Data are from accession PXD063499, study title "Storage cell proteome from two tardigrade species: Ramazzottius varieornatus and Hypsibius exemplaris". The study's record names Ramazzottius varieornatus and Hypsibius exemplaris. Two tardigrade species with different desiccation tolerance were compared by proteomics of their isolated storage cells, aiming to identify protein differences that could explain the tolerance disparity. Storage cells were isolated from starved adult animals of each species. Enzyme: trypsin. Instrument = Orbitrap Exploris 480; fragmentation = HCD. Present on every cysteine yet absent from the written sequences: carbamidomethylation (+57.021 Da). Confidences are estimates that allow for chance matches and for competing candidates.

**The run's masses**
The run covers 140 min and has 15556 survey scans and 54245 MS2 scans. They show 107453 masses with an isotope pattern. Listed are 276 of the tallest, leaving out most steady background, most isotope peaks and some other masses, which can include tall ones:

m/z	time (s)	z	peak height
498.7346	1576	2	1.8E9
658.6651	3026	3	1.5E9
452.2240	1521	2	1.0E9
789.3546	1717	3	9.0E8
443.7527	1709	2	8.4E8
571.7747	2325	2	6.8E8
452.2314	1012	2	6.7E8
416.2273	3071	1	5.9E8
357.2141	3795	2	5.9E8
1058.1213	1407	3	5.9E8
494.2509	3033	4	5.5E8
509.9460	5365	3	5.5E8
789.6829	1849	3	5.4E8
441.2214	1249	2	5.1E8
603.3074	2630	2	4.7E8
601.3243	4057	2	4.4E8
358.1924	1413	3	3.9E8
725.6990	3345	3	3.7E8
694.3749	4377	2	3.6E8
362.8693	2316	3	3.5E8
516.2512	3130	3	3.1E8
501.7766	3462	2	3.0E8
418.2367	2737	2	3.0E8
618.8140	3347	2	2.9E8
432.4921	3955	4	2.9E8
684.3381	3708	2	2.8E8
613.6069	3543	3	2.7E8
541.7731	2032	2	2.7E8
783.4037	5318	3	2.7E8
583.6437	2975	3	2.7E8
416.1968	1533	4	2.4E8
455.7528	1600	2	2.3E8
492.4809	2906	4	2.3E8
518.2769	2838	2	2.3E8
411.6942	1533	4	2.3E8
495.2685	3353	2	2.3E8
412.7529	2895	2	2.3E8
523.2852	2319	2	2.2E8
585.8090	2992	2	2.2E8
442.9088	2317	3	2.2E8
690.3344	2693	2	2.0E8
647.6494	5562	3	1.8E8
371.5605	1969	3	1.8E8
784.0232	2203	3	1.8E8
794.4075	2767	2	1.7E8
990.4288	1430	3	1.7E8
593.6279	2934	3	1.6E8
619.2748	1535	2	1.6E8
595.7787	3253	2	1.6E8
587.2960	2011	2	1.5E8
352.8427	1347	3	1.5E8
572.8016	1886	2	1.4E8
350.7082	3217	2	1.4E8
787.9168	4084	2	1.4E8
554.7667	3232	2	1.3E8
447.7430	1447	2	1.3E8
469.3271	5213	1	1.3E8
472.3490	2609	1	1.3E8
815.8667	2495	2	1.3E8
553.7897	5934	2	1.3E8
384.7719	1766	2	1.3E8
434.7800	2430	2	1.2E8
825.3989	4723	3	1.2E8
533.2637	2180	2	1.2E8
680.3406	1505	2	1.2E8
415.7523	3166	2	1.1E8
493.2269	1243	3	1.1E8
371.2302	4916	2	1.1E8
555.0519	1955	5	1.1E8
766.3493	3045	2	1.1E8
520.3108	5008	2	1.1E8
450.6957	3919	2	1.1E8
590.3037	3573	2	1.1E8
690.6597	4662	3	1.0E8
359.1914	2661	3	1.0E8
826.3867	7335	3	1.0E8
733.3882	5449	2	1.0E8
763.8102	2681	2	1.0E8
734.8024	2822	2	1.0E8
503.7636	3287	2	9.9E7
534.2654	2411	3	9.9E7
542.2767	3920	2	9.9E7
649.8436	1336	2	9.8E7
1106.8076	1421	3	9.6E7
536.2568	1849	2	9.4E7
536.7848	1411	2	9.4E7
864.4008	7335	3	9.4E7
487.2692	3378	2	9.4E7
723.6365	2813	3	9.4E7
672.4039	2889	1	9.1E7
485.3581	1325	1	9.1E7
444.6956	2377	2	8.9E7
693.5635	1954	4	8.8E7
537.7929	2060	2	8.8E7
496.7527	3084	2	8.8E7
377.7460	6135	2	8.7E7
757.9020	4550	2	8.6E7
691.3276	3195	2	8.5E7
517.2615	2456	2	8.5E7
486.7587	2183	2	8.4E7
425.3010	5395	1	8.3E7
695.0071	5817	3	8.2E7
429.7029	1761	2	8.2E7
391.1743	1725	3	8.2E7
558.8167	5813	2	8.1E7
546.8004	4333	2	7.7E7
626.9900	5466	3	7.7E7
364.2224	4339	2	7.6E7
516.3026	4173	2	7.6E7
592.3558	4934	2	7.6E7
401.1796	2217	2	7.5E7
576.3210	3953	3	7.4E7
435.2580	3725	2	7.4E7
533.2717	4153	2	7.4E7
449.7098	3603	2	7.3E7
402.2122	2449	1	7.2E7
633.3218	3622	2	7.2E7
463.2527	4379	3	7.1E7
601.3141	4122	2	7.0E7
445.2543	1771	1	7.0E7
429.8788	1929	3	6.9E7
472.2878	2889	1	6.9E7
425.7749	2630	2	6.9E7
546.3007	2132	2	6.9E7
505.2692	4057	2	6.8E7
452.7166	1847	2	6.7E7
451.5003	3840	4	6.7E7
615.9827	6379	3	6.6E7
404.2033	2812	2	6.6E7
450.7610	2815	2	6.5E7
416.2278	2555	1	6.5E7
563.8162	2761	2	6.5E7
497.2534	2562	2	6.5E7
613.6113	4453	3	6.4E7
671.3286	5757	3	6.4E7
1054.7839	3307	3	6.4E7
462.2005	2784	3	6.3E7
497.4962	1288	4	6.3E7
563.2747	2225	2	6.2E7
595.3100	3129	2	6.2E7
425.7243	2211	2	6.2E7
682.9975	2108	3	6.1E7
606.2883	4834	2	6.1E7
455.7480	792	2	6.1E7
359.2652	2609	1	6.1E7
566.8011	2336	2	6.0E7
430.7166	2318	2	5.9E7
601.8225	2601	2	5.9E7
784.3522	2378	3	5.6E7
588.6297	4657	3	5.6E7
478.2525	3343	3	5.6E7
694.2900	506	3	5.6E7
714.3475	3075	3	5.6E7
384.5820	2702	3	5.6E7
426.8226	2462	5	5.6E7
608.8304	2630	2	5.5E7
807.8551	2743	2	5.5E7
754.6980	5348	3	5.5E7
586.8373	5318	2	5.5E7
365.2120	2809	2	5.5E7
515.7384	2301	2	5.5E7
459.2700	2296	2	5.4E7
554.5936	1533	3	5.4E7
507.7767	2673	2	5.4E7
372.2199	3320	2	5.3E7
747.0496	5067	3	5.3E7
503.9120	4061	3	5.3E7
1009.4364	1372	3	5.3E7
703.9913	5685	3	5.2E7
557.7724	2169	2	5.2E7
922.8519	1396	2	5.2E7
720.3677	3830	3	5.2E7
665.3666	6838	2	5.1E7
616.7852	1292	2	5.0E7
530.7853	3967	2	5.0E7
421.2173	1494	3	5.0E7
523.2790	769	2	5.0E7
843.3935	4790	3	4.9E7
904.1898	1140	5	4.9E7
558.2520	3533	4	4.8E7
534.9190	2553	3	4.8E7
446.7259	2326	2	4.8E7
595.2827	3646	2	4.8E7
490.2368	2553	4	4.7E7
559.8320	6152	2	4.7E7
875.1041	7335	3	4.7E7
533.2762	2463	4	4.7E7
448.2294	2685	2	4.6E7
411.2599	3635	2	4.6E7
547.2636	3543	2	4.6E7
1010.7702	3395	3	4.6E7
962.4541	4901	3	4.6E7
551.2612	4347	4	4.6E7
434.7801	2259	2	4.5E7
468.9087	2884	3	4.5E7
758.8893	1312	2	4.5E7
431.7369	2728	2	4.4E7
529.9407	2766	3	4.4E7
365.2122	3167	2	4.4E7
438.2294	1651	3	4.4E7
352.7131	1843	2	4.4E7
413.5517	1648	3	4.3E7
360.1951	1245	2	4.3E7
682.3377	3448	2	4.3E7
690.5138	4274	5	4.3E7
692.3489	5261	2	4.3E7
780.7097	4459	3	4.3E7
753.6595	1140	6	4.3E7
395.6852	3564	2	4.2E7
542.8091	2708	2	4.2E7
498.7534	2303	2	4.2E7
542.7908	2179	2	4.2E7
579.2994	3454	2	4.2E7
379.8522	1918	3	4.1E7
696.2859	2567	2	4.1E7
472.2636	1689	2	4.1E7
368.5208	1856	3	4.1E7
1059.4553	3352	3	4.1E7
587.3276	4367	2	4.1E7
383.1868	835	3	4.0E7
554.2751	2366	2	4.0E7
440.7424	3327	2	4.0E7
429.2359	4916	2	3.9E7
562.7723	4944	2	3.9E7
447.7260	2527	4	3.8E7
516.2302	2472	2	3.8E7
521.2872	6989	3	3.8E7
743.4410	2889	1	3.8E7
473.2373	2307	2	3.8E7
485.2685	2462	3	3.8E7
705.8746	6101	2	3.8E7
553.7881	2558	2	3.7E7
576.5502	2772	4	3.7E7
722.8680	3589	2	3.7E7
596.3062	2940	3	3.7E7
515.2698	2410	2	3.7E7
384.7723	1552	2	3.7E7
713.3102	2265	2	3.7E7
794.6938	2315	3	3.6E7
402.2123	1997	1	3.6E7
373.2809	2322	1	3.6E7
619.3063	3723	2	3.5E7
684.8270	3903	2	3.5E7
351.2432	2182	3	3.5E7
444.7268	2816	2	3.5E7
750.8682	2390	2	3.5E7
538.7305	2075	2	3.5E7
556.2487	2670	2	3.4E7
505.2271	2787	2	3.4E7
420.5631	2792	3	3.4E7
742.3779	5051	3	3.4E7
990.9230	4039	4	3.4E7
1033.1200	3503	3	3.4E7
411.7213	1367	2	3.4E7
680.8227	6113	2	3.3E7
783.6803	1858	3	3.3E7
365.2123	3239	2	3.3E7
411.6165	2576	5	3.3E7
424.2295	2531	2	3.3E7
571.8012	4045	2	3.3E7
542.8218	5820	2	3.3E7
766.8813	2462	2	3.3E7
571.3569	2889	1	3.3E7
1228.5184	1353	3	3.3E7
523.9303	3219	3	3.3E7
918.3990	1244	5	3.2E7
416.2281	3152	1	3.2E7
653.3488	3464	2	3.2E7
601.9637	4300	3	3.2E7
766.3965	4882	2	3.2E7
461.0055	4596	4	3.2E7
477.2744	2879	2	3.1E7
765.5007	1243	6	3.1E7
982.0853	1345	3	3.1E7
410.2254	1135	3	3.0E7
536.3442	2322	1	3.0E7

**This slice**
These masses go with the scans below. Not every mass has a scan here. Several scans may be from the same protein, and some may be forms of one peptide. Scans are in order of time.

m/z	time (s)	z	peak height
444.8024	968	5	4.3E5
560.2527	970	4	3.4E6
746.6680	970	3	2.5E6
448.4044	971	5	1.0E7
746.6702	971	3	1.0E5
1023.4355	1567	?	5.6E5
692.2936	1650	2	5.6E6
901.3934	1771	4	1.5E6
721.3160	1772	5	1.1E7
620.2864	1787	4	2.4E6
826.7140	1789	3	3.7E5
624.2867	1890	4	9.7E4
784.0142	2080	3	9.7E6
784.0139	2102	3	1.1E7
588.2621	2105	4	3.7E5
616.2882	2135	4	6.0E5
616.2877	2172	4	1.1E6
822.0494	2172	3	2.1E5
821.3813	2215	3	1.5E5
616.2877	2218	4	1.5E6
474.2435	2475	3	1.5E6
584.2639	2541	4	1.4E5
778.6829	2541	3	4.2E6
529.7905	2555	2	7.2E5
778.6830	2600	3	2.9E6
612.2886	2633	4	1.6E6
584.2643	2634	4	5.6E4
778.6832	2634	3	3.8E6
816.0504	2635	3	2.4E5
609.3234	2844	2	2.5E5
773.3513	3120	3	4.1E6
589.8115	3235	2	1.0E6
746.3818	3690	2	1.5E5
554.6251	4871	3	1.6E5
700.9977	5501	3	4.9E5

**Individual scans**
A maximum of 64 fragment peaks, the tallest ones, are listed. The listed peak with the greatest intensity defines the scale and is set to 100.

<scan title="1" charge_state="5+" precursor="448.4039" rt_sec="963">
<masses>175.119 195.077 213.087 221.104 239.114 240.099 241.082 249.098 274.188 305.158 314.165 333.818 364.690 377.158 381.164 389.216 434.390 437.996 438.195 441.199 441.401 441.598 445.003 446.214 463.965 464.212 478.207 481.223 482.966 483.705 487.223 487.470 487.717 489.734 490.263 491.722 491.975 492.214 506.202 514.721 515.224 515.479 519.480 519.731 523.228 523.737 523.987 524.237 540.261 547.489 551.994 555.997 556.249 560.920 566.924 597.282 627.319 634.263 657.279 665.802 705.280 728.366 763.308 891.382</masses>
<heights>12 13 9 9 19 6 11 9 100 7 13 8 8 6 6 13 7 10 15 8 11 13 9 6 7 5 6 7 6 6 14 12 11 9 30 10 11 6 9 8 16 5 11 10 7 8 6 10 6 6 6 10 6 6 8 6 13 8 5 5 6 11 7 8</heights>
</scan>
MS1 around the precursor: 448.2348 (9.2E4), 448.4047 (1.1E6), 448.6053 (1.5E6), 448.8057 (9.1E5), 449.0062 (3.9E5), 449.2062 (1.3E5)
Match: QEQHQEQHNTSYTHTDVR
Confidence: almost certain
Also possible: nothing close
Protein: Cytosolic-abundant heat soluble protein 2 (CAHS2, J7MDG6)
Interpreted peaks:
274.188 y2
490.263 y4
239.114 int. TH
627.319 y5
314.165 y5^2+
389.216 y3
175.119 y1
241.082 b2-NH3
728.366 y6
506.202 b4-NH3
445.003 prec-NH3^5+
489.734 y8^2+
221.104 int. TH-H2O
364.690 y6^2+
514.721 b8-NH3^2+
634.263 b5-NH3
523.228 b4
763.308 b6-NH3
305.158 y5-H2O^2+
481.223 y8-NH3^2+
240.099 b2-H2O
540.261 y9^2+
446.214 y7^2+
597.282 y10^2+
665.802 y11^2+

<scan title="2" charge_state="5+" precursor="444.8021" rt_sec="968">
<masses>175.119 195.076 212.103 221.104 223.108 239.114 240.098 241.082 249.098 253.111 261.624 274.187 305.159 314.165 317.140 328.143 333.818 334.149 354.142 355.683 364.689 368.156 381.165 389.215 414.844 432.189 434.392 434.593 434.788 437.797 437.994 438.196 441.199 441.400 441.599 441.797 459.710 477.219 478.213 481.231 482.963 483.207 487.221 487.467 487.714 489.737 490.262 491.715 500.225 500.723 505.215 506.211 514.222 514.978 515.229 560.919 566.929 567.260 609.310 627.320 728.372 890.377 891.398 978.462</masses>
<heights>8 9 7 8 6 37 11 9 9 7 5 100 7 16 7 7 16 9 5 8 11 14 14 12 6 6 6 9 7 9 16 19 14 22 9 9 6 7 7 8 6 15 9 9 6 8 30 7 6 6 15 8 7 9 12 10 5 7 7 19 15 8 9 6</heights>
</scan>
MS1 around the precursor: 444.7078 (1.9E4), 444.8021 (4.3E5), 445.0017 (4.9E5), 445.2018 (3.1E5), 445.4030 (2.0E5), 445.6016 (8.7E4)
Relative to scan 1, the neutral mass is about 18.01 Da lighter. The peaks in common include that scan's y2, y3, y4, y5, y5^2+, y6, y6^2+ and y8^2+. Shifted by that mass: that scan's b4 to 505.215.
Match: QE[Dehydrated]QHQEQHNTSYTHTDVR
Confidence: about even
Also possible: QEQHQE[Dehydrated]QHNTSYTHTDVR - less likely; QEQHQEQHNT[Dehydrated]SYTHTDVR - less likely
The doubt is over which residue is modified.
Protein: Cytosolic-abundant heat soluble protein 2 (CAHS2, J7MDG6), if the peptide is right
Interpreted peaks for the leading candidate:
274.187 y2
239.114 int. TH
490.262 y4
441.400 prec-NH3^5+
627.320 y5
314.165 y5^2+
505.215 b4
728.372 y6
368.156 b3
381.165 b9^3+
441.199 prec-H2O^5+
389.215 y3
240.098 b2
364.689 y6^2+
441.797 prec-NH3^5+ 13C2
441.599 prec-NH3^5+ 13C
355.683 y6-H2O^2+
175.119 y1
489.737 y8^2+
221.104 int. TH-H2O
890.377 b7
317.140 b5^2+
305.159 y5-H2O^2+
477.219 a4
514.222 b8^2+
253.111 b4^2+
212.103 a2
609.310 y5-H2O
978.462 y8
414.844 b10^3+
354.142 int. HTD

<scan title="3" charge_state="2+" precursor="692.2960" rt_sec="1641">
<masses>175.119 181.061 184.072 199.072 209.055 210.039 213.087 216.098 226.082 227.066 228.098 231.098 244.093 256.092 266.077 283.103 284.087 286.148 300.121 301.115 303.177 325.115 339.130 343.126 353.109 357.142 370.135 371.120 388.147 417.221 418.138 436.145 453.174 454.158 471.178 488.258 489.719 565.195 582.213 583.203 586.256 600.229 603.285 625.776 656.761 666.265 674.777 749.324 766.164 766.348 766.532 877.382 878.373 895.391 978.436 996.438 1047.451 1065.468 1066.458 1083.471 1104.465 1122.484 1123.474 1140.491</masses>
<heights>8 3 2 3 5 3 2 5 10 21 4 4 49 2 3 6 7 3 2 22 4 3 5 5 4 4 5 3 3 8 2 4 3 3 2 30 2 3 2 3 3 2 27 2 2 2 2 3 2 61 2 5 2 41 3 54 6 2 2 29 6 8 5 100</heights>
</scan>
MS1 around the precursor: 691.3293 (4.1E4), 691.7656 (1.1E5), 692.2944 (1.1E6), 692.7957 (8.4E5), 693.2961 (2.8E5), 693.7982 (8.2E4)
Match: DQGSTEYDANQR
Confidence: almost certain
Also possible: nothing close
Protein: Cytosolic-abundant heat soluble protein 2 (CAHS2, J7MDG6)
Interpreted peaks:
1140.491 y10
766.348 y6
996.438 y8
244.093 b2
895.391 y7
488.258 y4
1083.471 y9
603.285 y5
301.115 b3
227.066 b2-NH3
226.082 b2-H2O
1122.484 y10-H2O
175.119 y1
417.221 y3
284.087 b3-NH3
283.103 b3-H2O
216.098 a2
370.135 b4-H2O
877.382 y7-H2O
1123.474 y10-NH3
303.177 y2
231.098 int. TE
749.324 y6-NH3
388.147 b4
978.436 y8-H2O
371.120 b4-NH3
586.256 y5-NH3
286.148 y2-NH3
1065.468 y9-H2O
625.776 y11-H2O^2+
489.719 y8-H2O^2+
600.229 b6-H2O
213.087 int. TE-H2O

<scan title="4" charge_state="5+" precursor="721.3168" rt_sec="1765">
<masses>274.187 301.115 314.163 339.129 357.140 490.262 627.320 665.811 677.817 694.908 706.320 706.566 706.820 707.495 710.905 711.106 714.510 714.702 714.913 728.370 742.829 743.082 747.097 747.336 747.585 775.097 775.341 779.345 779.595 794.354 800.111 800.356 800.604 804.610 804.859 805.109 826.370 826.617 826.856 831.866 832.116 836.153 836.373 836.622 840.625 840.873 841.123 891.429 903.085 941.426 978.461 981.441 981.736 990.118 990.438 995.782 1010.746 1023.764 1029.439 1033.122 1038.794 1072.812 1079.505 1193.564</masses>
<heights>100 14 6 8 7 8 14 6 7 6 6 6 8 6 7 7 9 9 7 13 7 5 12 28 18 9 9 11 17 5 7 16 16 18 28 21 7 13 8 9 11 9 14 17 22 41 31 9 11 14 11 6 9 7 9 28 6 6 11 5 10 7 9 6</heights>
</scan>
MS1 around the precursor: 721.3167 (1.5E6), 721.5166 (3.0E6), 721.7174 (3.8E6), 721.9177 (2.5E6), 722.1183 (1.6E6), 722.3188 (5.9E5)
Against scan 1, this peptide measures about 1364.56 Da heavier. Recurring here: that scan's y2, y4, y5, y5^2+, y6 and y11^2+.
Match: DQGSTEYDANQRQEQHQEQHNTSYTHTDVR
Confidence: almost certain
Also possible: nothing close
Protein: Cytosolic-abundant heat soluble protein 2 (CAHS2, J7MDG6)
Interpreted peaks:
274.187 y2
995.782 y24^3+
941.426 y23^3+
301.115 b3
627.320 y5
728.370 y6
978.461 y8
903.085 y22^3+
1038.794 y25^3+
1079.505 y9
891.429 y7
490.262 y4
1193.564 y10
314.163 y5^2+
665.811 y11^2+
794.354 y13^2+

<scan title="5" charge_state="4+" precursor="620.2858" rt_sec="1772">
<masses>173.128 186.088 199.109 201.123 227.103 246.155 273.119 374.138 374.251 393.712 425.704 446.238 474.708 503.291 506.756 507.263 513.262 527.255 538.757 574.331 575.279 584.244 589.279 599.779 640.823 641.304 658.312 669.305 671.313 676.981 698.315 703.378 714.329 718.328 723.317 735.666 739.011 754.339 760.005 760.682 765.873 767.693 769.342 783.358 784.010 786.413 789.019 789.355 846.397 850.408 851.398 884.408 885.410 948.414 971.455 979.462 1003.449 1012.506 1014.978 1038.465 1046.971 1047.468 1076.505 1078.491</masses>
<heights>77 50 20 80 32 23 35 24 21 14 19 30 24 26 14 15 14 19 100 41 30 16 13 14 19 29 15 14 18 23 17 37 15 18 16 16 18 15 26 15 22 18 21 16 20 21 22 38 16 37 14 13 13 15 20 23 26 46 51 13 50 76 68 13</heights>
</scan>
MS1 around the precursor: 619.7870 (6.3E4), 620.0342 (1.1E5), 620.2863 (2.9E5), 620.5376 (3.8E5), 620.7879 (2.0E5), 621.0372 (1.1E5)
Match: ISGQSSETHVQM[Oxidation]TPEM[Oxidation]EAEARK
Confidence: almost certain
Also possible: nothing close
Protein: Cytosolic-abundant heat soluble protein 2 (CAHS2, J7MDG6)
Interpreted peaks:
538.757 y9^2+
201.123 b2
173.128 a2
1047.468 y18^2+ 13C
1076.505 y9
1046.971 y18^2+
186.088 int. GQ
1012.506 y9-CH4SO
574.331 y5
789.355 y21^3+ 13C
703.378 y6
850.408 y7
273.119 int. SGQ
227.103 int. PE
1003.449 y17^2+
760.005 y20^3+
503.291 y4
374.138 int. PEM[Oxidation]
979.462 y8
789.019 y21^3+
374.251 y3
786.413 y7-CH4SO
971.455 y17-CH4SO^2+
199.109 int. TP
425.704 y7^2+
698.315 y18^3+
506.756 y9-CH4SO^2+
393.712 y7-CH4SO^2+
669.305 y17^3+
589.279 y10^2+
1038.465 y18-NH3^2+

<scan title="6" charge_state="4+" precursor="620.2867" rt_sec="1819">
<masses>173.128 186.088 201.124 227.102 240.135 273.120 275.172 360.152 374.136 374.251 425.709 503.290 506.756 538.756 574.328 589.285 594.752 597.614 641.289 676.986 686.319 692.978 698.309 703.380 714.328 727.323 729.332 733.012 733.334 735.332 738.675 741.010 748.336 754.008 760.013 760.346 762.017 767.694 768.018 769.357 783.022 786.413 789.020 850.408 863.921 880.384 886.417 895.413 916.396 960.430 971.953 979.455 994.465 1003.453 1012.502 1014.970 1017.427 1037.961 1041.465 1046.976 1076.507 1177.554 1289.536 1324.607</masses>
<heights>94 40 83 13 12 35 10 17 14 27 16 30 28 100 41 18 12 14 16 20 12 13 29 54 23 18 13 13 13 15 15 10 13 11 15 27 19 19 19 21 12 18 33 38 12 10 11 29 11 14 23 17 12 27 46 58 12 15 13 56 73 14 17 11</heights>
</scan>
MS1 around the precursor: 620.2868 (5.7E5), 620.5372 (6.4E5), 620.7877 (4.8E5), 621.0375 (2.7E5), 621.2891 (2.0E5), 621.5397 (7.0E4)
The same precursor as scan 5. Recurring here: that scan's y9, y9^2+, y10^2+, y17^2+, y18^2+, y18^3+, y20^3+ and y21^3+.
Match: ISGQSSETHVQM[Oxidation]TPEM[Oxidation]EAEARK
Confidence: almost certain
Also possible: nothing close
Protein: Cytosolic-abundant heat soluble protein 2 (CAHS2, J7MDG6)
Interpreted peaks:
538.756 y9^2+
173.128 a2
201.124 b2
1076.507 y9
1014.970 y18-CH4SO^2+
1046.976 y18^2+
703.380 y6
1012.502 y9-CH4SO
574.328 y5
186.088 int. GQ
850.408 y7
273.120 int. SGQ
789.020 y21^3+
503.290 y4
698.309 y18^3+
895.413 y15^2+
506.756 y9-CH4SO^2+
760.346 y20^3+ 13C
374.251 y3
1003.453 y17^2+
786.413 y7-CH4SO
589.285 y10^2+
360.152 int. SGQS
979.455 y8
425.709 y7^2+
1037.961 y18-H2O^2+
760.013 y20^3+
1177.554 y10
227.102 int. PE
240.135 b3-H2O
994.465 y17-H2O^2+
886.417 y15-H2O^2+
1324.607 y11
741.010 y19^3+

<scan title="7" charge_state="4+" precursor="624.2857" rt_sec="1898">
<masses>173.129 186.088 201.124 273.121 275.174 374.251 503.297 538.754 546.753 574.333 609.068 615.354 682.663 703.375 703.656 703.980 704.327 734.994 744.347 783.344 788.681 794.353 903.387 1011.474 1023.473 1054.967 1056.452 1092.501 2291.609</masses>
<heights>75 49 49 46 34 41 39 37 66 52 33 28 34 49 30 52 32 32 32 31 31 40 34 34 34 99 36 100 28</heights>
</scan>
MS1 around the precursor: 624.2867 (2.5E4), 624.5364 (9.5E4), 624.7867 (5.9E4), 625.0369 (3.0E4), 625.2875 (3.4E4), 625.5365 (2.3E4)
Match: ISGQSSETHVQM[Oxidation]TPEM[Dioxidation]EAEARK
Confidence: less likely
Also possible: nothing close
Protein: Cytosolic-abundant heat soluble protein 2 (CAHS2, J7MDG6), if the peptide is right
Interpreted peaks:
1092.501 y9
1054.967 y18^2+
173.129 a2
546.753 y9^2+
574.333 y5
186.088 int. GQ
703.375 y6
201.124 b2
273.121 int. SGQ
374.251 y3
794.353 y21^3+
503.297 y4
783.344 b21^3+

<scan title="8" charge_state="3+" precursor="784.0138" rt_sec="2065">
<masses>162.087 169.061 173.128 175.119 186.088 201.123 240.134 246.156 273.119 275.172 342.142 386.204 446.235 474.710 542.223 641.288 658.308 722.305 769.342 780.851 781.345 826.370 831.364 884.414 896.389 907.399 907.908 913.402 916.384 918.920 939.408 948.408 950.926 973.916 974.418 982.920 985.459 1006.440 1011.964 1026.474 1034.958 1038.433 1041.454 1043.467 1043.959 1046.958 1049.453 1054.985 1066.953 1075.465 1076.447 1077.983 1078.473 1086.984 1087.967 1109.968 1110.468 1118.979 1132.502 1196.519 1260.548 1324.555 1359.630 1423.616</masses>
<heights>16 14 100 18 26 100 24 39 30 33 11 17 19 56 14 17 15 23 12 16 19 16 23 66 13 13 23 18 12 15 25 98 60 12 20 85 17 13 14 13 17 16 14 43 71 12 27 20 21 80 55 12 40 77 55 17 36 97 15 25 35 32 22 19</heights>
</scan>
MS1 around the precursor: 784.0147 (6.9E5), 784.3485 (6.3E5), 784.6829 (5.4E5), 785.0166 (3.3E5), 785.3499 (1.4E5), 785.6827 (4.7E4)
Relative to scan 5, this peptide measures about 128.09 Da lighter. The peaks in common include that scan's b2. Moved by the same mass, divided by the ion's charge: scan 5's y3 to 246.156 (y2 here), y5 to 446.235 (y4 here), y7 to 722.305 (y6 here), y9 to 948.408 (y8 here), y9^2+ to 474.710 (y8^2+ here).
Match: ISGQSSETHVQM[Oxidation]TPEM[Oxidation]EAEAR
Confidence: almost certain
Also possible: nothing close
Protein: Cytosolic-abundant heat soluble protein 2 (CAHS2, J7MDG6)
Interpreted peaks:
173.128 a2
201.123 b2
948.408 y8
1118.979 y20^2+
982.920 y17^2+
1075.465 y19^2+
1086.984 y20-CH4SO^2+
884.414 y8-CH4SO
950.926 y17-CH4SO^2+
474.710 y8^2+
1043.467 y19-CH4SO^2+
246.156 y2
1110.468 y20-NH3^2+
1260.548 y11-CH4SO
1324.555 y11
273.119 int. SGQ
1049.453 y9
186.088 int. GQ
939.408 y16^2+
240.134 b3-H2O
831.364 y14^2+
907.908 y16-CH4SO^2+ 13C
722.305 y6
1359.630 y12-CH4SO
1066.953 y19-NH3^2+
974.418 y17-NH3^2+
446.235 y4
1423.616 y12
175.119 y1
1109.968 y20-H2O^2+
386.204 b4
985.459 y9-CH4SO
1038.433 y18-NH3^2+
780.851 y13^2+
907.399 y16-CH4SO^2+
1026.474 b10
973.916 y17-H2O^2+
1046.958 y18^2+

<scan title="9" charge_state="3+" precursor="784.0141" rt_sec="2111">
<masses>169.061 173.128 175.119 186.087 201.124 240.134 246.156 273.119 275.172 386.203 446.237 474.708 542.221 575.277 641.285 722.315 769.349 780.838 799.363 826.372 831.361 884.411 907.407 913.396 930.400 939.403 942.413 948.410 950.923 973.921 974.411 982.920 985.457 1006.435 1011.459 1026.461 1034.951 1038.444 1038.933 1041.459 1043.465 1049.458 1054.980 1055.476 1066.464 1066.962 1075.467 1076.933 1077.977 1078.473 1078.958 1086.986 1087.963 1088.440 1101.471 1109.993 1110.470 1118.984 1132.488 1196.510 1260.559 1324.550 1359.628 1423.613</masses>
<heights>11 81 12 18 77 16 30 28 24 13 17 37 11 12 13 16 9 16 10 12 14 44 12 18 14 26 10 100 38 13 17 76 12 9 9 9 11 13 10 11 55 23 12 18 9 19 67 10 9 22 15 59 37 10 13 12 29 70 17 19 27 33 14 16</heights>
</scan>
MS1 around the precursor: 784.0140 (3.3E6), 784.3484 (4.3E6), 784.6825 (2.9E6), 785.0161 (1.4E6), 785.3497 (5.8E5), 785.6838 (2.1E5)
The same precursor as scan 8. Recurring here: that scan's y11, y12, y13^2+, y14^2+, y16^2+, y17^2+, y19^2+ and y20^2+.
Match: ISGQSSETHVQM[Oxidation]TPEM[Oxidation]EAEAR
Confidence: almost certain
Also possible: nothing close
Protein: Cytosolic-abundant heat soluble protein 2 (CAHS2, J7MDG6)
Interpreted peaks:
948.410 y8
173.128 a2
201.124 b2
982.920 y17^2+
1118.984 y20^2+
1075.467 y19^2+
1043.465 y19-CH4SO^2+
884.411 y8-CH4SO
950.923 y17-CH4SO^2+
474.708 y8^2+
1324.550 y11
246.156 y2
1110.470 y20-NH3^2+
273.119 int. SGQ
1260.559 y11-CH4SO
939.403 y16^2+
1049.458 y9
1066.962 y19-H2O^2+ 13C
186.087 int. GQ
446.237 y4
1132.488 y10-CH4SO
974.411 y17-NH3^2+
780.838 y13^2+
1423.613 y12
240.134 b3-H2O
722.315 y6
930.400 y8-H2O
831.361 y14^2+
1359.628 y12-CH4SO
973.921 y17-H2O^2+
386.203 b4
1038.444 y18-NH3^2+
907.407 y16-CH4SO^2+
175.119 y1
575.277 y5
985.457 y9-CH4SO
799.363 y14-CH4SO^2+
1066.464 y19-H2O^2+

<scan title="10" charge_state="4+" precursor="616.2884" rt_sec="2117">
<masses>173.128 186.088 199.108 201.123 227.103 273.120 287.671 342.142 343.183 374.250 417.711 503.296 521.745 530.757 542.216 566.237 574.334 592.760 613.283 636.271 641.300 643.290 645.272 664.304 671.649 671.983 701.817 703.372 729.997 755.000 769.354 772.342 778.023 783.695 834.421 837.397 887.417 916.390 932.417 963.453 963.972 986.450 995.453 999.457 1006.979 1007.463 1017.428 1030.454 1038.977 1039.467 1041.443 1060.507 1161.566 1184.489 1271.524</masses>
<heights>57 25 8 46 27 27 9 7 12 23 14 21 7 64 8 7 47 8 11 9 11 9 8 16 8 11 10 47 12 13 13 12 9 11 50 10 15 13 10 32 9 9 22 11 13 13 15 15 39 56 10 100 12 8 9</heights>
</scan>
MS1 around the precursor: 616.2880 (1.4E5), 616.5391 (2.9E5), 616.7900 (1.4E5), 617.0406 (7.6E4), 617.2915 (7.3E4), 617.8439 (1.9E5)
Compared with scan 5, the neutral mass is about 15.99 Da lighter. Shared peaks include that scan's b2, y3, y4, y5 and y6. Moved by the same mass, divided by the ion's charge: that scan's y7 to 834.421, y7^2+ to 417.711, y8 to 963.453, y9 to 1060.507, y9^2+ to 530.757.
Match: ISGQSSETHVQM[Oxidation]TPEMEAEARK
Confidence: almost certain
Also possible: nothing close
Protein: Cytosolic-abundant heat soluble protein 2 (CAHS2, J7MDG6)
Interpreted peaks:
1060.507 y9
530.757 y9^2+
173.128 a2
834.421 y7
703.372 y6
574.334 y5
201.123 b2
1038.977 y18^2+
963.453 y8
273.120 int. SGQ
227.103 int. PE
186.088 int. GQ
374.250 y3
995.453 y17^2+
503.296 y4
1030.454 y18-NH3^2+
887.417 y15^2+
417.711 y7^2+
1161.566 y10
343.183 y6-H2O^2+
772.342 b8-H2O
783.695 y21^3+
701.817 b13^2+
287.671 y5^2+
986.450 y17-H2O^2+
199.108 int. TP
521.745 y9-H2O^2+

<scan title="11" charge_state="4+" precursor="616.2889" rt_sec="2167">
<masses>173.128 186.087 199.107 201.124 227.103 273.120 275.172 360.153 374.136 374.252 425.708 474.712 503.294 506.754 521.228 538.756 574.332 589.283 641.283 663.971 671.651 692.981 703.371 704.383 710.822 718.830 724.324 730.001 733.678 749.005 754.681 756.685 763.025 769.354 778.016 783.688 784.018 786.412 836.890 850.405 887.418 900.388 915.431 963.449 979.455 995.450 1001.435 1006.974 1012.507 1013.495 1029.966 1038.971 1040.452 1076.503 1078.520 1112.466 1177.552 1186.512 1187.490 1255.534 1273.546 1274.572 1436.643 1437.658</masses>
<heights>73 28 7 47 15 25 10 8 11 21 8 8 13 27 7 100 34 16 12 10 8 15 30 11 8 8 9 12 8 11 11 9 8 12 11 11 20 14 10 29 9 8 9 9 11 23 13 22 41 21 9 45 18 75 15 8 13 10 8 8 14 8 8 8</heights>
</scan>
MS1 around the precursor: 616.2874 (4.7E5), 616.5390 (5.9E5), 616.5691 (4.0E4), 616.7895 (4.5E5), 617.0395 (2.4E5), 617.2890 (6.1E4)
The same precursor as scan 10. A modification may sit on another residue here, which would move the fragments between the two sites. The peaks in common include that scan's y3, y4, y5, y6, y15^2+, y17^2+, y18^2+ and y21^3+.
Match: ISGQSSETHVQMTPEM[Oxidation]EAEARK
Confidence: almost certain
Also possible: nothing close
Protein: Cytosolic-abundant heat soluble protein 2 (CAHS2, J7MDG6)
Interpreted peaks:
538.756 y9^2+
1076.503 y9
173.128 a2
201.124 b2
1038.971 y18^2+
1012.507 y9-CH4SO
574.332 y5
703.371 y6
850.405 y7
186.087 int. GQ
506.754 y9-CH4SO^2+
273.120 int. SGQ
995.450 y17^2+
1006.974 y18-CH4SO^2+
374.252 y3
784.018 y21^3+ 13C
589.283 y10^2+
227.103 int. PE
692.981 y18^3+
786.412 y7-CH4SO
1177.552 y10
503.294 y4
754.681 y20^3+
374.136 int. PEM[Oxidation]
783.688 y21^3+
979.455 y8
836.890 y14^2+
663.971 y17^3+
963.449 y17-CH4SO^2+
887.418 y15^2+
1029.966 y18-H2O^2+
1437.658 y12 13C
425.708 y7^2+
360.153 int. SGQS
718.830 y12^2+
1436.643 y12
199.107 int. TP

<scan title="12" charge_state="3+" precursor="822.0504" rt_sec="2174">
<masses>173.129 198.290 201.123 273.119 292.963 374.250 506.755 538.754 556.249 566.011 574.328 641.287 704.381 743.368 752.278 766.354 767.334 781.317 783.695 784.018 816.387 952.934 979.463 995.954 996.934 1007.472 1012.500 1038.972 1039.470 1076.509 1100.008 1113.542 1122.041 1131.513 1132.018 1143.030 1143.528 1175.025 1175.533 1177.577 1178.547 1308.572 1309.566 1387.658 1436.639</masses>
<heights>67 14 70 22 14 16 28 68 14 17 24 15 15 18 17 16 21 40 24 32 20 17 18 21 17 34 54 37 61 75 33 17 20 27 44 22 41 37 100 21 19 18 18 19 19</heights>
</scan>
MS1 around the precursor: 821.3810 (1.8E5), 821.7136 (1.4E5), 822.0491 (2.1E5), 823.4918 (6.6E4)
Match: ISGQSSETHVQMTPEM[Oxidation]EAEARK via the M+2 peak
Confidence: highly likely
Also possible: nothing close
Protein: Cytosolic-abundant heat soluble protein 2 (CAHS2, J7MDG6)
Interpreted peaks:
1175.533 y21^2+ 13C
1076.509 y9
201.123 b2
538.754 y9^2+
173.129 a2
1039.470 y18^2+ 13C
1012.500 y9-CH4SO
1132.018 y20^2+ 13C
1143.528 y21-CH4SO^2+ 13C
1038.972 y18^2+
1175.025 y21^2+
506.755 y9-CH4SO^2+
1131.513 y20^2+
574.328 y5
273.119 int. SGQ
1143.030 y21-CH4SO^2+
1436.639 y12
979.463 y8
1309.566 y11 13C
1308.572 y11
374.250 y3

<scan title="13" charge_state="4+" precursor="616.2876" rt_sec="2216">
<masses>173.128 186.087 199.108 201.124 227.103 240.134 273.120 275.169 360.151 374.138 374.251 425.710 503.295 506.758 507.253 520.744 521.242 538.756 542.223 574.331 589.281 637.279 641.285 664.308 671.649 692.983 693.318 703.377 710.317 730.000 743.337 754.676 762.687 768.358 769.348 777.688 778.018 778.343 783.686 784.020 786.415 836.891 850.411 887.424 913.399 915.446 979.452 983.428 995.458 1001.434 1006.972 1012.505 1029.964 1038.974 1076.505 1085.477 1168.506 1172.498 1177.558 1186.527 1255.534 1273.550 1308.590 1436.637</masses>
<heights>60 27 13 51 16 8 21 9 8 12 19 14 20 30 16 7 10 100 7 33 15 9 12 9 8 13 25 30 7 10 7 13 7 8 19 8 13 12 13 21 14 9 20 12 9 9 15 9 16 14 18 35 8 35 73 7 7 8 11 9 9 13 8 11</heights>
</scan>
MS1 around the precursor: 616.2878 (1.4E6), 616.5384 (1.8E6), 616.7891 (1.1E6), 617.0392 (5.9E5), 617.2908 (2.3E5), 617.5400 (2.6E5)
Same precursor as scan 10, but 2 min later. A modification may sit on another residue here, which would move the fragments between the two sites. Recurring here: scan 10's y3, y4, y5, y6, y15^2+, y17^2+, y18^2+ and y21^3+.
Match: ISGQSSETHVQMTPEM[Oxidation]EAEARK
Confidence: almost certain
Also possible: nothing close
Protein: Cytosolic-abundant heat soluble protein 2 (CAHS2, J7MDG6)
Interpreted peaks:
538.756 y9^2+
1076.505 y9
173.128 a2
201.124 b2
1012.505 y9-CH4SO
1038.974 y18^2+
574.331 y5
703.377 y6
506.758 y9-CH4SO^2+
186.087 int. GQ
693.318 y18^3+ 13C
273.120 int. SGQ
784.020 y21^3+ 13C
850.411 y7
503.295 y4
374.251 y3
1006.972 y18-CH4SO^2+
995.458 y17^2+
227.103 int. PE
589.281 y10^2+
979.452 y8
425.710 y7^2+
786.415 y7-CH4SO
692.983 y18^3+
754.676 y20^3+
199.108 int. TP
783.686 y21^3+
374.138 int. PEM[Oxidation]
887.424 y15^2+
1436.637 y12
1177.558 y10
836.891 y14^2+
240.134 b3-H2O
1308.590 y11
360.151 int. SGQS
1029.964 y18-H2O^2+
768.358 y13^2+
710.317 y12-NH3^2+

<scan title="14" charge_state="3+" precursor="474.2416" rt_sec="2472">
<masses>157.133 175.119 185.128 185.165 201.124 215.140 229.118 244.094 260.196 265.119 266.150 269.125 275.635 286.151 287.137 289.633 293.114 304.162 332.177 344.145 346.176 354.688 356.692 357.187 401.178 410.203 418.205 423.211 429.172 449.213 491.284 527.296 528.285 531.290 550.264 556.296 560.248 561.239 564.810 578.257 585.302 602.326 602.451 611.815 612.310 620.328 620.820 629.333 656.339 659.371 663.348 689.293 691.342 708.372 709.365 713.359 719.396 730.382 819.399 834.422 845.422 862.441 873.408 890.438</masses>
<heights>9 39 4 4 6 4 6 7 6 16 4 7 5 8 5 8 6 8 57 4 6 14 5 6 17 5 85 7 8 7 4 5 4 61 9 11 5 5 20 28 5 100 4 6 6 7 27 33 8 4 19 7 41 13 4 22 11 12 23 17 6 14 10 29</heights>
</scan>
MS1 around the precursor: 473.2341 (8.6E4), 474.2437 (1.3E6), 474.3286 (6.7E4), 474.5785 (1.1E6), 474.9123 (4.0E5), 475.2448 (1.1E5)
Match: YERELQAINER
Confidence: highly likely
Also possible: nothing close
Protein: Cytosolic-abundant heat soluble protein 2 (CAHS2, J7MDG6)
Interpreted peaks:
602.326 y5
418.205 y3
531.290 y4
691.342 b5
175.119 y1
629.333 y10^2+
890.438 b7
578.257 b4
620.820 y10-NH3^2+
819.399 b6
713.359 y6-NH3
564.810 y9^2+
663.348 a5
401.178 y3-NH3
265.119 a2
862.441 a7
730.382 y6
556.296 y9-NH3^2+
873.408 b7-NH3
157.133 int. AI-CO
550.264 a4
289.633 b4^2+
304.162 y2
286.151 y2-H2O
244.094 int. NE
449.213 b3
620.328 y10-H2O^2+
346.176 b5^2+
293.114 b2
356.692 y6-H2O^2+
527.296 int. RELQ
560.248 b4-H2O
585.302 y5-NH3
287.137 y2-NH3
410.203 b6^2+
266.150 y4^2+
185.128 int. AI

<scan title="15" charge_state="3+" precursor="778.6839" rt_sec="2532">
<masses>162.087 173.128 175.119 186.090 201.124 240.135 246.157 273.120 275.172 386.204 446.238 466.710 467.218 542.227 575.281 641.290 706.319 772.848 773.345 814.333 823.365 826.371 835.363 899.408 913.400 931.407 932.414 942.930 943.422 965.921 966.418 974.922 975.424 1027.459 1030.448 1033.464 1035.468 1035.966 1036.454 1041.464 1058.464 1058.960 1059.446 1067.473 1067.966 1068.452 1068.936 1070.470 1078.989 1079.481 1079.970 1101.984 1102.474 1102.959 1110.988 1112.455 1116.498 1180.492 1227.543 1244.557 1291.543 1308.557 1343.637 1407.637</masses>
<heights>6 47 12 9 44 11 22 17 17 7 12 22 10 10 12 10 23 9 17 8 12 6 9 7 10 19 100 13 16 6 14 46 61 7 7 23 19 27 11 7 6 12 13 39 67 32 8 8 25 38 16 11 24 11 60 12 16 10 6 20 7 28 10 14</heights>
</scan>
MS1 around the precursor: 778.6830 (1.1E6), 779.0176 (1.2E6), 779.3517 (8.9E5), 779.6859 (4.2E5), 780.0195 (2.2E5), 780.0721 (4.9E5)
Against scan 8, the neutral mass is about 15.99 Da lighter. Recurring here: scan 8's b2, b4, y1, y2 and y4. Shifted by that mass, divided by the ion's charge: scan 8's y6 to 706.319, y8 to 932.414, y8^2+ to 466.710, y9 to 1033.464, y11 to 1308.557.
Match: ISGQSSETHVQM[Oxidation]TPEMEAEAR
Confidence: almost certain
Also possible: nothing close
Protein: Cytosolic-abundant heat soluble protein 2 (CAHS2, J7MDG6)
Interpreted peaks:
932.414 y8
1067.966 y19^2+ 13C
975.424 y17^2+ 13C
1110.988 y20^2+
173.128 a2
974.922 y17^2+
201.124 b2
1067.473 y19^2+
1308.557 y11
1035.966 y19-CH4SO^2+ 13C
1102.474 y20-NH3^2+
1033.464 y9
706.319 y6
246.157 y2
466.710 y8^2+
1244.557 y11-CH4SO
1035.468 y19-CH4SO^2+
931.407 y16^2+
273.120 int. SGQ
773.345 y13^2+ 13C
1116.498 y10-CH4SO
966.418 y17-NH3^2+
1407.637 y12
942.930 y17-CH4SO^2+
823.365 y14^2+
575.281 y5
175.119 y1
1058.960 y19-NH3^2+
446.238 y4
240.135 b3-H2O
1101.984 y20-H2O^2+
1180.492 y10
835.363 y7
772.848 y13^2+
386.204 b4
1030.448 y18-NH3^2+
899.408 y16-CH4SO^2+
1058.464 y19-H2O^2+
965.921 y17-H2O^2+

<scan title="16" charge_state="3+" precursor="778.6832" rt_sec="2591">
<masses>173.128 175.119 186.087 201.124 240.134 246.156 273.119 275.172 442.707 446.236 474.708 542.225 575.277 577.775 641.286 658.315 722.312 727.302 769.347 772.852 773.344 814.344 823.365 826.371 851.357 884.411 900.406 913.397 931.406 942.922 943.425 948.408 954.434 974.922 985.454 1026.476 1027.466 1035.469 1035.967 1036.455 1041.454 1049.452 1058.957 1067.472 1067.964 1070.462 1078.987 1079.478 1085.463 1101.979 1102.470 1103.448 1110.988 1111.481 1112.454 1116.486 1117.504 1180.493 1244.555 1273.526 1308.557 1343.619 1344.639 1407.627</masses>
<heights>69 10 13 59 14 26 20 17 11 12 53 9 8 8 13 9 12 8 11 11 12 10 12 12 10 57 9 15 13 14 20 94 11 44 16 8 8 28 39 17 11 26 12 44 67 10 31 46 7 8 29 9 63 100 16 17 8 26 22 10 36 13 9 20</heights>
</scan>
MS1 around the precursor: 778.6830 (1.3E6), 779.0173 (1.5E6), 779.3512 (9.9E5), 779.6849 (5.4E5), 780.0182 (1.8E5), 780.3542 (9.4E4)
Same precursor as scan 15. A modification may sit on another residue here, which would move the fragments between the two sites. Shared peaks include scan 15's y11, y12, y13^2+, y14^2+, y16^2+, y17^2+, y19^2+ and y20^2+.
Match: ISGQSSETHVQMTPEM[Oxidation]EAEAR
Confidence: almost certain
Also possible: nothing close
Protein: Cytosolic-abundant heat soluble protein 2 (CAHS2, J7MDG6)
Interpreted peaks:
1111.481 y20^2+ 13C
948.408 y8
173.128 a2
1067.964 y19^2+ 13C
1110.988 y20^2+
201.124 b2
884.411 y8-CH4SO
474.708 y8^2+
974.922 y17^2+
1067.472 y19^2+
1035.967 y19-CH4SO^2+ 13C
1308.557 y11
1102.470 y20-NH3^2+
1035.469 y19-CH4SO^2+
1180.493 y10
1049.452 y9
246.156 y2
1244.555 y11-CH4SO
1407.627 y12
273.119 int. SGQ
943.425 y17-CH4SO^2+ 13C
985.454 y9-CH4SO
942.922 y17-CH4SO^2+
240.134 b3-H2O
1343.619 y12-CH4SO
931.406 y16^2+
186.087 int. GQ
446.236 y4
823.365 y14^2+
722.312 y6
1058.957 y19-NH3^2+
772.852 y13^2+
442.707 y8-CH4SO^2+
175.119 y1
851.357 y7
658.315 y6-CH4SO
1026.476 b10
575.277 y5
577.775 b11^2+
1101.979 y20-H2O^2+

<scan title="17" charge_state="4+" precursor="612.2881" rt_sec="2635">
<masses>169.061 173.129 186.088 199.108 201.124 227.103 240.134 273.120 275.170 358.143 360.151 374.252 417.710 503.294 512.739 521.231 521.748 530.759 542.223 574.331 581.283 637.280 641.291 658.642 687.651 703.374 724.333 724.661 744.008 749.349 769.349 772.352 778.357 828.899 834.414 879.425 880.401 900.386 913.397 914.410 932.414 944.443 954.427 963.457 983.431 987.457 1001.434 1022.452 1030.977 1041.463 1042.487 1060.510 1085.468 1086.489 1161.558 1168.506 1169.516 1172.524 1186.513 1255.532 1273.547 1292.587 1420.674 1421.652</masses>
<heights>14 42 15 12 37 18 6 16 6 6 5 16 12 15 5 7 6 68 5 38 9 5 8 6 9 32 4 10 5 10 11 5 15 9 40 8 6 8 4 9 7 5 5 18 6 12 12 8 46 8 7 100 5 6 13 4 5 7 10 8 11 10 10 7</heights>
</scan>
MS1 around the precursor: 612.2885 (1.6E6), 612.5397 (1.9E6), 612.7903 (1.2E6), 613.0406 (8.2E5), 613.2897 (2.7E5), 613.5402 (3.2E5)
Against scan 13, this peptide measures about 16.00 Da lighter. The peaks in common include scan 13's b2, y3, y4, y5 and y6. Moved by the same mass, divided by the ion's charge: scan 13's y7 to 834.414, y7^2+ to 417.710, y8 to 963.457, y9 to 1060.510, y9^2+ to 530.759.
Match: ISGQSSETHVQMTPEMEAEARK
Confidence: almost certain
Also possible: nothing close
Protein: Cytosolic-abundant heat soluble protein 2 (CAHS2, J7MDG6)
Interpreted peaks:
1060.510 y9
530.759 y9^2+
1030.977 y18^2+
173.129 a2
834.414 y7
574.331 y5
201.124 b2
703.374 y6
963.457 y8
227.103 int. PE
273.120 int. SGQ
374.252 y3
186.088 int. GQ
778.357 y21^3+
503.294 y4
1161.558 y10
417.710 y7^2+
987.457 y17^2+
199.108 int. TP
749.349 y20^3+
828.899 y14^2+
687.651 y18^3+
581.283 y10^2+
879.425 y15^2+
1022.452 y18-NH3^2+
1086.489 y19-NH3^2+
240.134 b3-H2O
658.642 y17^3+
358.143 int. PEM
772.352 b8-H2O
360.151 int. SGQS

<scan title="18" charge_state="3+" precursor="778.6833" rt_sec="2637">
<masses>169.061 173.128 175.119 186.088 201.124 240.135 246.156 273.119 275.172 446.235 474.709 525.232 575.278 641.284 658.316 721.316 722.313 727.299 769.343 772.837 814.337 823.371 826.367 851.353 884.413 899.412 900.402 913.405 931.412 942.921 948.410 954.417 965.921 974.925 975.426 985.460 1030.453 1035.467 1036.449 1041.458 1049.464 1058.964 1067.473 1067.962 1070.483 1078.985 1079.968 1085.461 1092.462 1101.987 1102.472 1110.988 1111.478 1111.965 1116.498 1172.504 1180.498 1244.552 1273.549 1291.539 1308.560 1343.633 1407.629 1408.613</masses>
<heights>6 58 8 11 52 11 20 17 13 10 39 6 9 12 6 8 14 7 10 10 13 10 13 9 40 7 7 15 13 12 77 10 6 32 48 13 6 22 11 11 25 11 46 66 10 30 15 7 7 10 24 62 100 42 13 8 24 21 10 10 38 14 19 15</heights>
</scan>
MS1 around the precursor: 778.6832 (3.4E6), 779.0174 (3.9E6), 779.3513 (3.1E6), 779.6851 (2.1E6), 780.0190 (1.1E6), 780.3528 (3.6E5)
Same precursor as scan 16. Recurring here: scan 16's y11, y12, y13^2+, y14^2+, y16^2+, y17^2+, y19^2+ and y20^2+.
Match: ISGQSSETHVQMTPEM[Oxidation]EAEAR
Confidence: almost certain
Also possible: nothing close
Protein: Cytosolic-abundant heat soluble protein 2 (CAHS2, J7MDG6)
Interpreted peaks:
948.410 y8
1110.988 y20^2+
173.128 a2
201.124 b2
975.426 y17^2+ 13C
1067.473 y19^2+
884.413 y8-CH4SO
474.709 y8^2+
1308.560 y11
974.925 y17^2+
1078.985 y20-CH4SO^2+
1049.464 y9
1102.472 y20-NH3^2+
1180.498 y10
1035.467 y19-CH4SO^2+
1244.552 y11-CH4SO
246.156 y2
1407.629 y12
273.119 int. SGQ
1343.633 y12-CH4SO
722.313 y6
985.460 y9-CH4SO
1116.498 y10-CH4SO
931.412 y16^2+
942.921 y17-CH4SO^2+
186.088 int. GQ
240.135 b3-H2O
772.837 y13^2+
446.235 y4
1101.987 y20-H2O^2+
823.371 y14^2+
1291.539 y11-NH3
575.278 y5
851.353 y7
175.119 y1
899.412 y16-CH4SO^2+
658.316 y6-CH4SO
965.921 y17-H2O^2+
525.232 y9^2+

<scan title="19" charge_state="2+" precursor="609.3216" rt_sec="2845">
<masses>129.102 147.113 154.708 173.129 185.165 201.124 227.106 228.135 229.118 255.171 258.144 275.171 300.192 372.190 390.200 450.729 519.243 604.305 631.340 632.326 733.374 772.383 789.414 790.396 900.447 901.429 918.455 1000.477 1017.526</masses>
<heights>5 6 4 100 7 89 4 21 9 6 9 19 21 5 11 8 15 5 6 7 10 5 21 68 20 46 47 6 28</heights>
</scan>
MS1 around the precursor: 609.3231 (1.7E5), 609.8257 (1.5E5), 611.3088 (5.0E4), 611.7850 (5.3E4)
Match: SLVQGTIEN[Deamidated]QK
Confidence: almost certain
Also possible: nothing close
Protein: Cytosolic-abundant heat soluble protein 2 (CAHS2, J7MDG6)
Interpreted peaks:
173.129 a2
201.124 b2
790.396 y7
918.455 y8
901.429 y8-NH3
1017.526 y9
228.135 int. VQ
300.192 b3
900.447 y8-H2O
275.171 y2
519.243 y4
390.200 y3
733.374 y6
258.144 y2-NH3
450.729 y8-H2O^2+
632.326 y5
147.113 y1
772.383 y7-H2O
372.190 y3-H2O
129.102 y1-H2O

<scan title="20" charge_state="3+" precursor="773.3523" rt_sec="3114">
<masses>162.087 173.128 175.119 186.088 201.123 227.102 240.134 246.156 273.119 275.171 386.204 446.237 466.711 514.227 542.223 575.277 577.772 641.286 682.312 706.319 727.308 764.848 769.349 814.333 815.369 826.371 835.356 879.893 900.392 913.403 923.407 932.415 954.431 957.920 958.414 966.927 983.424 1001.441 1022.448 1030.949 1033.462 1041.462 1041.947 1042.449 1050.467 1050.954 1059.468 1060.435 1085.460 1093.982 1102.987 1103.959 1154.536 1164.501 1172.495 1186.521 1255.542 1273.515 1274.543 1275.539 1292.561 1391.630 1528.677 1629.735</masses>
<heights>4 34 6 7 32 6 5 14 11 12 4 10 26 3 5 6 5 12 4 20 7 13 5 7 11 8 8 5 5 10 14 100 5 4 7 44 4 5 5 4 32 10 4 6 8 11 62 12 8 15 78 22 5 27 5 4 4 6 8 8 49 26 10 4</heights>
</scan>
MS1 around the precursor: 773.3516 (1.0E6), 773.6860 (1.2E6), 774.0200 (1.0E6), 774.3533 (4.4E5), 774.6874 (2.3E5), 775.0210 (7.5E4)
Relative to scan 16, this peptide measures about 15.99 Da lighter. Recurring here: scan 16's b2, b11^2+, y1, y2, y4 and y5. Shifted by that mass, divided by the ion's charge: scan 16's y6 to 706.319, y7 to 835.356, y8 to 932.415, y8^2+ to 466.711, y9 to 1033.462.
Match: ISGQSSETHVQMTPEMEAEAR
Confidence: almost certain
Also possible: nothing close
Protein: Cytosolic-abundant heat soluble protein 2 (CAHS2, J7MDG6)
Interpreted peaks:
932.415 y8
1102.987 y20^2+
1059.468 y19^2+
1292.561 y11
966.927 y17^2+
173.128 a2
1033.462 y9
201.123 b2
1164.501 y10
466.711 y8^2+
1391.630 y12
706.319 y6
1093.982 y20-H2O^2+
246.156 y2
923.407 y16^2+
764.848 y13^2+
273.119 int. SGQ
1050.954 y19-NH3^2+
815.369 y14^2+
446.237 y4
1528.677 y13
1275.539 y11-NH3
835.356 y7
1050.467 y19-H2O^2+
1274.543 y11-H2O
958.414 y17-NH3^2+
186.088 int. GQ
575.277 y5
227.102 int. PE
175.119 y1
240.134 b3-H2O
1022.448 y18-NH3^2+
577.772 b11^2+
879.893 y15^2+
1154.536 b11
957.920 y17-H2O^2+
1030.949 y18^2+
1629.735 y14
386.204 b4

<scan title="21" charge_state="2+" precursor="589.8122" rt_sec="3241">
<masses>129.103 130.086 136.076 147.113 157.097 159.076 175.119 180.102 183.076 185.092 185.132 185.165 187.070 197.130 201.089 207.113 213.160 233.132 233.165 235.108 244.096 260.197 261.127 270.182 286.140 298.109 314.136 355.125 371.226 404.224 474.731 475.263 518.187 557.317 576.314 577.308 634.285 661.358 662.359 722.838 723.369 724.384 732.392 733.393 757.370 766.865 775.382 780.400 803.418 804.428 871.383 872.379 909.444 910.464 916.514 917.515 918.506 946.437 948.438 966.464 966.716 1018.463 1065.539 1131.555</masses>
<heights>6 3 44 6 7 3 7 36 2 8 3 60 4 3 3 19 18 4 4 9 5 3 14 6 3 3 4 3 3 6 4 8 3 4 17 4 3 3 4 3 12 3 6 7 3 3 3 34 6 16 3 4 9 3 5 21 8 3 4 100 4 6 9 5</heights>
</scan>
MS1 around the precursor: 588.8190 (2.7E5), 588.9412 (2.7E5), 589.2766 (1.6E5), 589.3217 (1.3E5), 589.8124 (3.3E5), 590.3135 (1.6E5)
Match: LVGEGFTASAAR
Confidence: almost certain
Also possible: nothing close
Protein: Cytosolic-abundant heat soluble protein 2 (CAHS2, J7MDG6)
Interpreted peaks:
966.464 y10
185.165 a2
780.400 y8
213.160 b2
576.314 y6
1065.539 y11
909.444 y9
475.263 y5
157.097 int. VG
175.119 y1
270.182 b3
129.103 int. VG-CO
404.224 y4
474.731 y10-H2O^2+
187.070 int. GE
159.076 int. AS
286.140 int. VGE

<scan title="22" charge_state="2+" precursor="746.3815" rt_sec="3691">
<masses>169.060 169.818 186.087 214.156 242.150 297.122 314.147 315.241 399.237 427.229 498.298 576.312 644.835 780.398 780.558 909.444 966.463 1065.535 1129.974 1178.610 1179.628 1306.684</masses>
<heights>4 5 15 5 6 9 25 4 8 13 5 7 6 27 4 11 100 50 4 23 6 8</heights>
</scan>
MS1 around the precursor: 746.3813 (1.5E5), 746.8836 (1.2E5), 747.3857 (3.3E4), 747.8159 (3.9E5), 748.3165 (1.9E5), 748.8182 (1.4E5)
Relative to scan 21, the neutral mass is about 313.14 Da heavier. The peaks in common include that scan's y6, y8, y9, y10 and y11.
Match: GQQLVGEGFTASAAR
Confidence: almost certain
Also possible: nothing close
Protein: Cytosolic-abundant heat soluble protein 2 (CAHS2, J7MDG6)
Interpreted peaks:
966.463 y10
1065.535 y11
780.398 y8
314.147 b3
1178.610 y12
186.087 b2
427.229 b4
909.444 y9
297.122 b3-NH3
399.237 a4
1306.684 y13
576.312 y6
644.835 y13-H2O^2+
242.150 int. QL
214.156 int. QL-CO
169.060 b2-NH3

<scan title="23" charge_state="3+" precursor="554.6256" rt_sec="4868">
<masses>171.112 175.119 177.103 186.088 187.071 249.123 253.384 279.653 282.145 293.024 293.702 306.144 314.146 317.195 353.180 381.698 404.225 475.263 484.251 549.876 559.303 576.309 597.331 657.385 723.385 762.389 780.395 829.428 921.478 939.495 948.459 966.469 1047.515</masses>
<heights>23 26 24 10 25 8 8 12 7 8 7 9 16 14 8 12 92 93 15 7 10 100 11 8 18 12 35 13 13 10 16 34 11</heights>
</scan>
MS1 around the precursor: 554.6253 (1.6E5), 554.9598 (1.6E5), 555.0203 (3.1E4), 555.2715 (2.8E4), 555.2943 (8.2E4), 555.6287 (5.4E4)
Against scan 22, this peptide measures about 170.11 Da heavier. Shared peaks include scan 22's y6, y8 and y10. Moved by the same mass: that scan's b3 to 484.251 (b5 here), b4 to 597.331 (b6 here).
Match: GLGQQLVGEGFTASAAR
Confidence: almost certain
Also possible: nothing close
Protein: Cytosolic-abundant heat soluble protein 2 (CAHS2, J7MDG6)
Interpreted peaks:
576.309 y6
475.263 y5
404.225 y4
780.395 y8
966.469 y10
175.119 y1
187.071 int. GE
171.112 b2
723.385 y7
948.459 y10-H2O
314.146 int. GQQ
484.251 b5
317.195 y3
921.478 b10-H2O
762.389 y8-H2O
381.698 y8-H2O^2+
279.653 y6-H2O^2+
1047.515 y11-H2O
597.331 b6
939.495 b10
186.088 int. GQ
306.144 int. GFT
249.123 int. FT

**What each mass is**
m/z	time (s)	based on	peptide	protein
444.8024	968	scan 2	QE[Dehydrated]QHQEQHNTSYTHTDVR (uncertain)	CAHS2, if the peptide is right
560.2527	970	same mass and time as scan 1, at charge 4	QEQHQEQHNTSYTHTDVR	CAHS2
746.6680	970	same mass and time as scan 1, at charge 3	QEQHQEQHNTSYTHTDVR	CAHS2
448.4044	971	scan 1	QEQHQEQHNTSYTHTDVR	CAHS2
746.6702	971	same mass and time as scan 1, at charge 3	QEQHQEQHNTSYTHTDVR	CAHS2
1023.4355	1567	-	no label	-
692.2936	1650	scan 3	DQGSTEYDANQR	CAHS2
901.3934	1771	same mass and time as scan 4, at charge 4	DQGSTEYDANQRQEQHQEQHNTSYTHTDVR	CAHS2
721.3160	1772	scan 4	DQGSTEYDANQRQEQHQEQHNTSYTHTDVR	CAHS2
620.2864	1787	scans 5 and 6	ISGQSSETHVQM[Oxidation]TPEM[Oxidation]EAEARK	CAHS2
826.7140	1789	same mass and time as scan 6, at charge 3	ISGQSSETHVQM[Oxidation]TPEM[Oxidation]EAEARK	CAHS2
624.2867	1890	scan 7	ISGQSSETHVQM[Oxidation]TPEM[Dioxidation]EAEARK (only a guess)	CAHS2, if the peptide is right
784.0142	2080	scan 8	ISGQSSETHVQM[Oxidation]TPEM[Oxidation]EAEAR	CAHS2
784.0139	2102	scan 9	ISGQSSETHVQM[Oxidation]TPEM[Oxidation]EAEAR	CAHS2
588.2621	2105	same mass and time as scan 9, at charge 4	ISGQSSETHVQM[Oxidation]TPEM[Oxidation]EAEAR	CAHS2
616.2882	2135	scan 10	ISGQSSETHVQM[Oxidation]TPEMEAEARK	CAHS2
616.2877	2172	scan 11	ISGQSSETHVQMTPEM[Oxidation]EAEARK	CAHS2
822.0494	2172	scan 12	ISGQSSETHVQMTPEM[Oxidation]EAEARK via the M+2 peak	CAHS2
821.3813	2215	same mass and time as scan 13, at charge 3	ISGQSSETHVQMTPEM[Oxidation]EAEARK	CAHS2
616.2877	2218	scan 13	ISGQSSETHVQMTPEM[Oxidation]EAEARK	CAHS2
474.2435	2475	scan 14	YERELQAINER	CAHS2
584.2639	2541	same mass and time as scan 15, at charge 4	ISGQSSETHVQM[Oxidation]TPEMEAEAR	CAHS2
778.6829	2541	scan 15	ISGQSSETHVQM[Oxidation]TPEMEAEAR	CAHS2
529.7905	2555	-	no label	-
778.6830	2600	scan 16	ISGQSSETHVQMTPEM[Oxidation]EAEAR	CAHS2
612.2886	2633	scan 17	ISGQSSETHVQMTPEMEAEARK	CAHS2
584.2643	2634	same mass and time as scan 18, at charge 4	ISGQSSETHVQMTPEM[Oxidation]EAEAR	CAHS2
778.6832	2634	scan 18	ISGQSSETHVQMTPEM[Oxidation]EAEAR	CAHS2
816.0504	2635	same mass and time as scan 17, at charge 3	ISGQSSETHVQMTPEMEAEARK	CAHS2
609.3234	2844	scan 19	SLVQGTIEN[Deamidated]QK	CAHS2
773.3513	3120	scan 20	ISGQSSETHVQMTPEMEAEAR	CAHS2
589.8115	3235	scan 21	LVGEGFTASAAR	CAHS2
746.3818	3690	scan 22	GQQLVGEGFTASAAR	CAHS2
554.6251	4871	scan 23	GLGQQLVGEGFTASAAR	CAHS2
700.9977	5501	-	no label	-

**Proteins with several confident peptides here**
- Scans 1, 3, 4, 5, 6, 8, 9, 10, 11, 12, 13, 14, 15, 16, 17, 18, 19, 20, 21, 22 and 23: 10 peptides of Cytosolic-abundant heat soluble protein 2 (CAHS2, J7MDG6). These scans cover residues 4-33, 50-88, 93-103 and 143-153 of its 216 residues. Scans 2 and 7 may belong here too.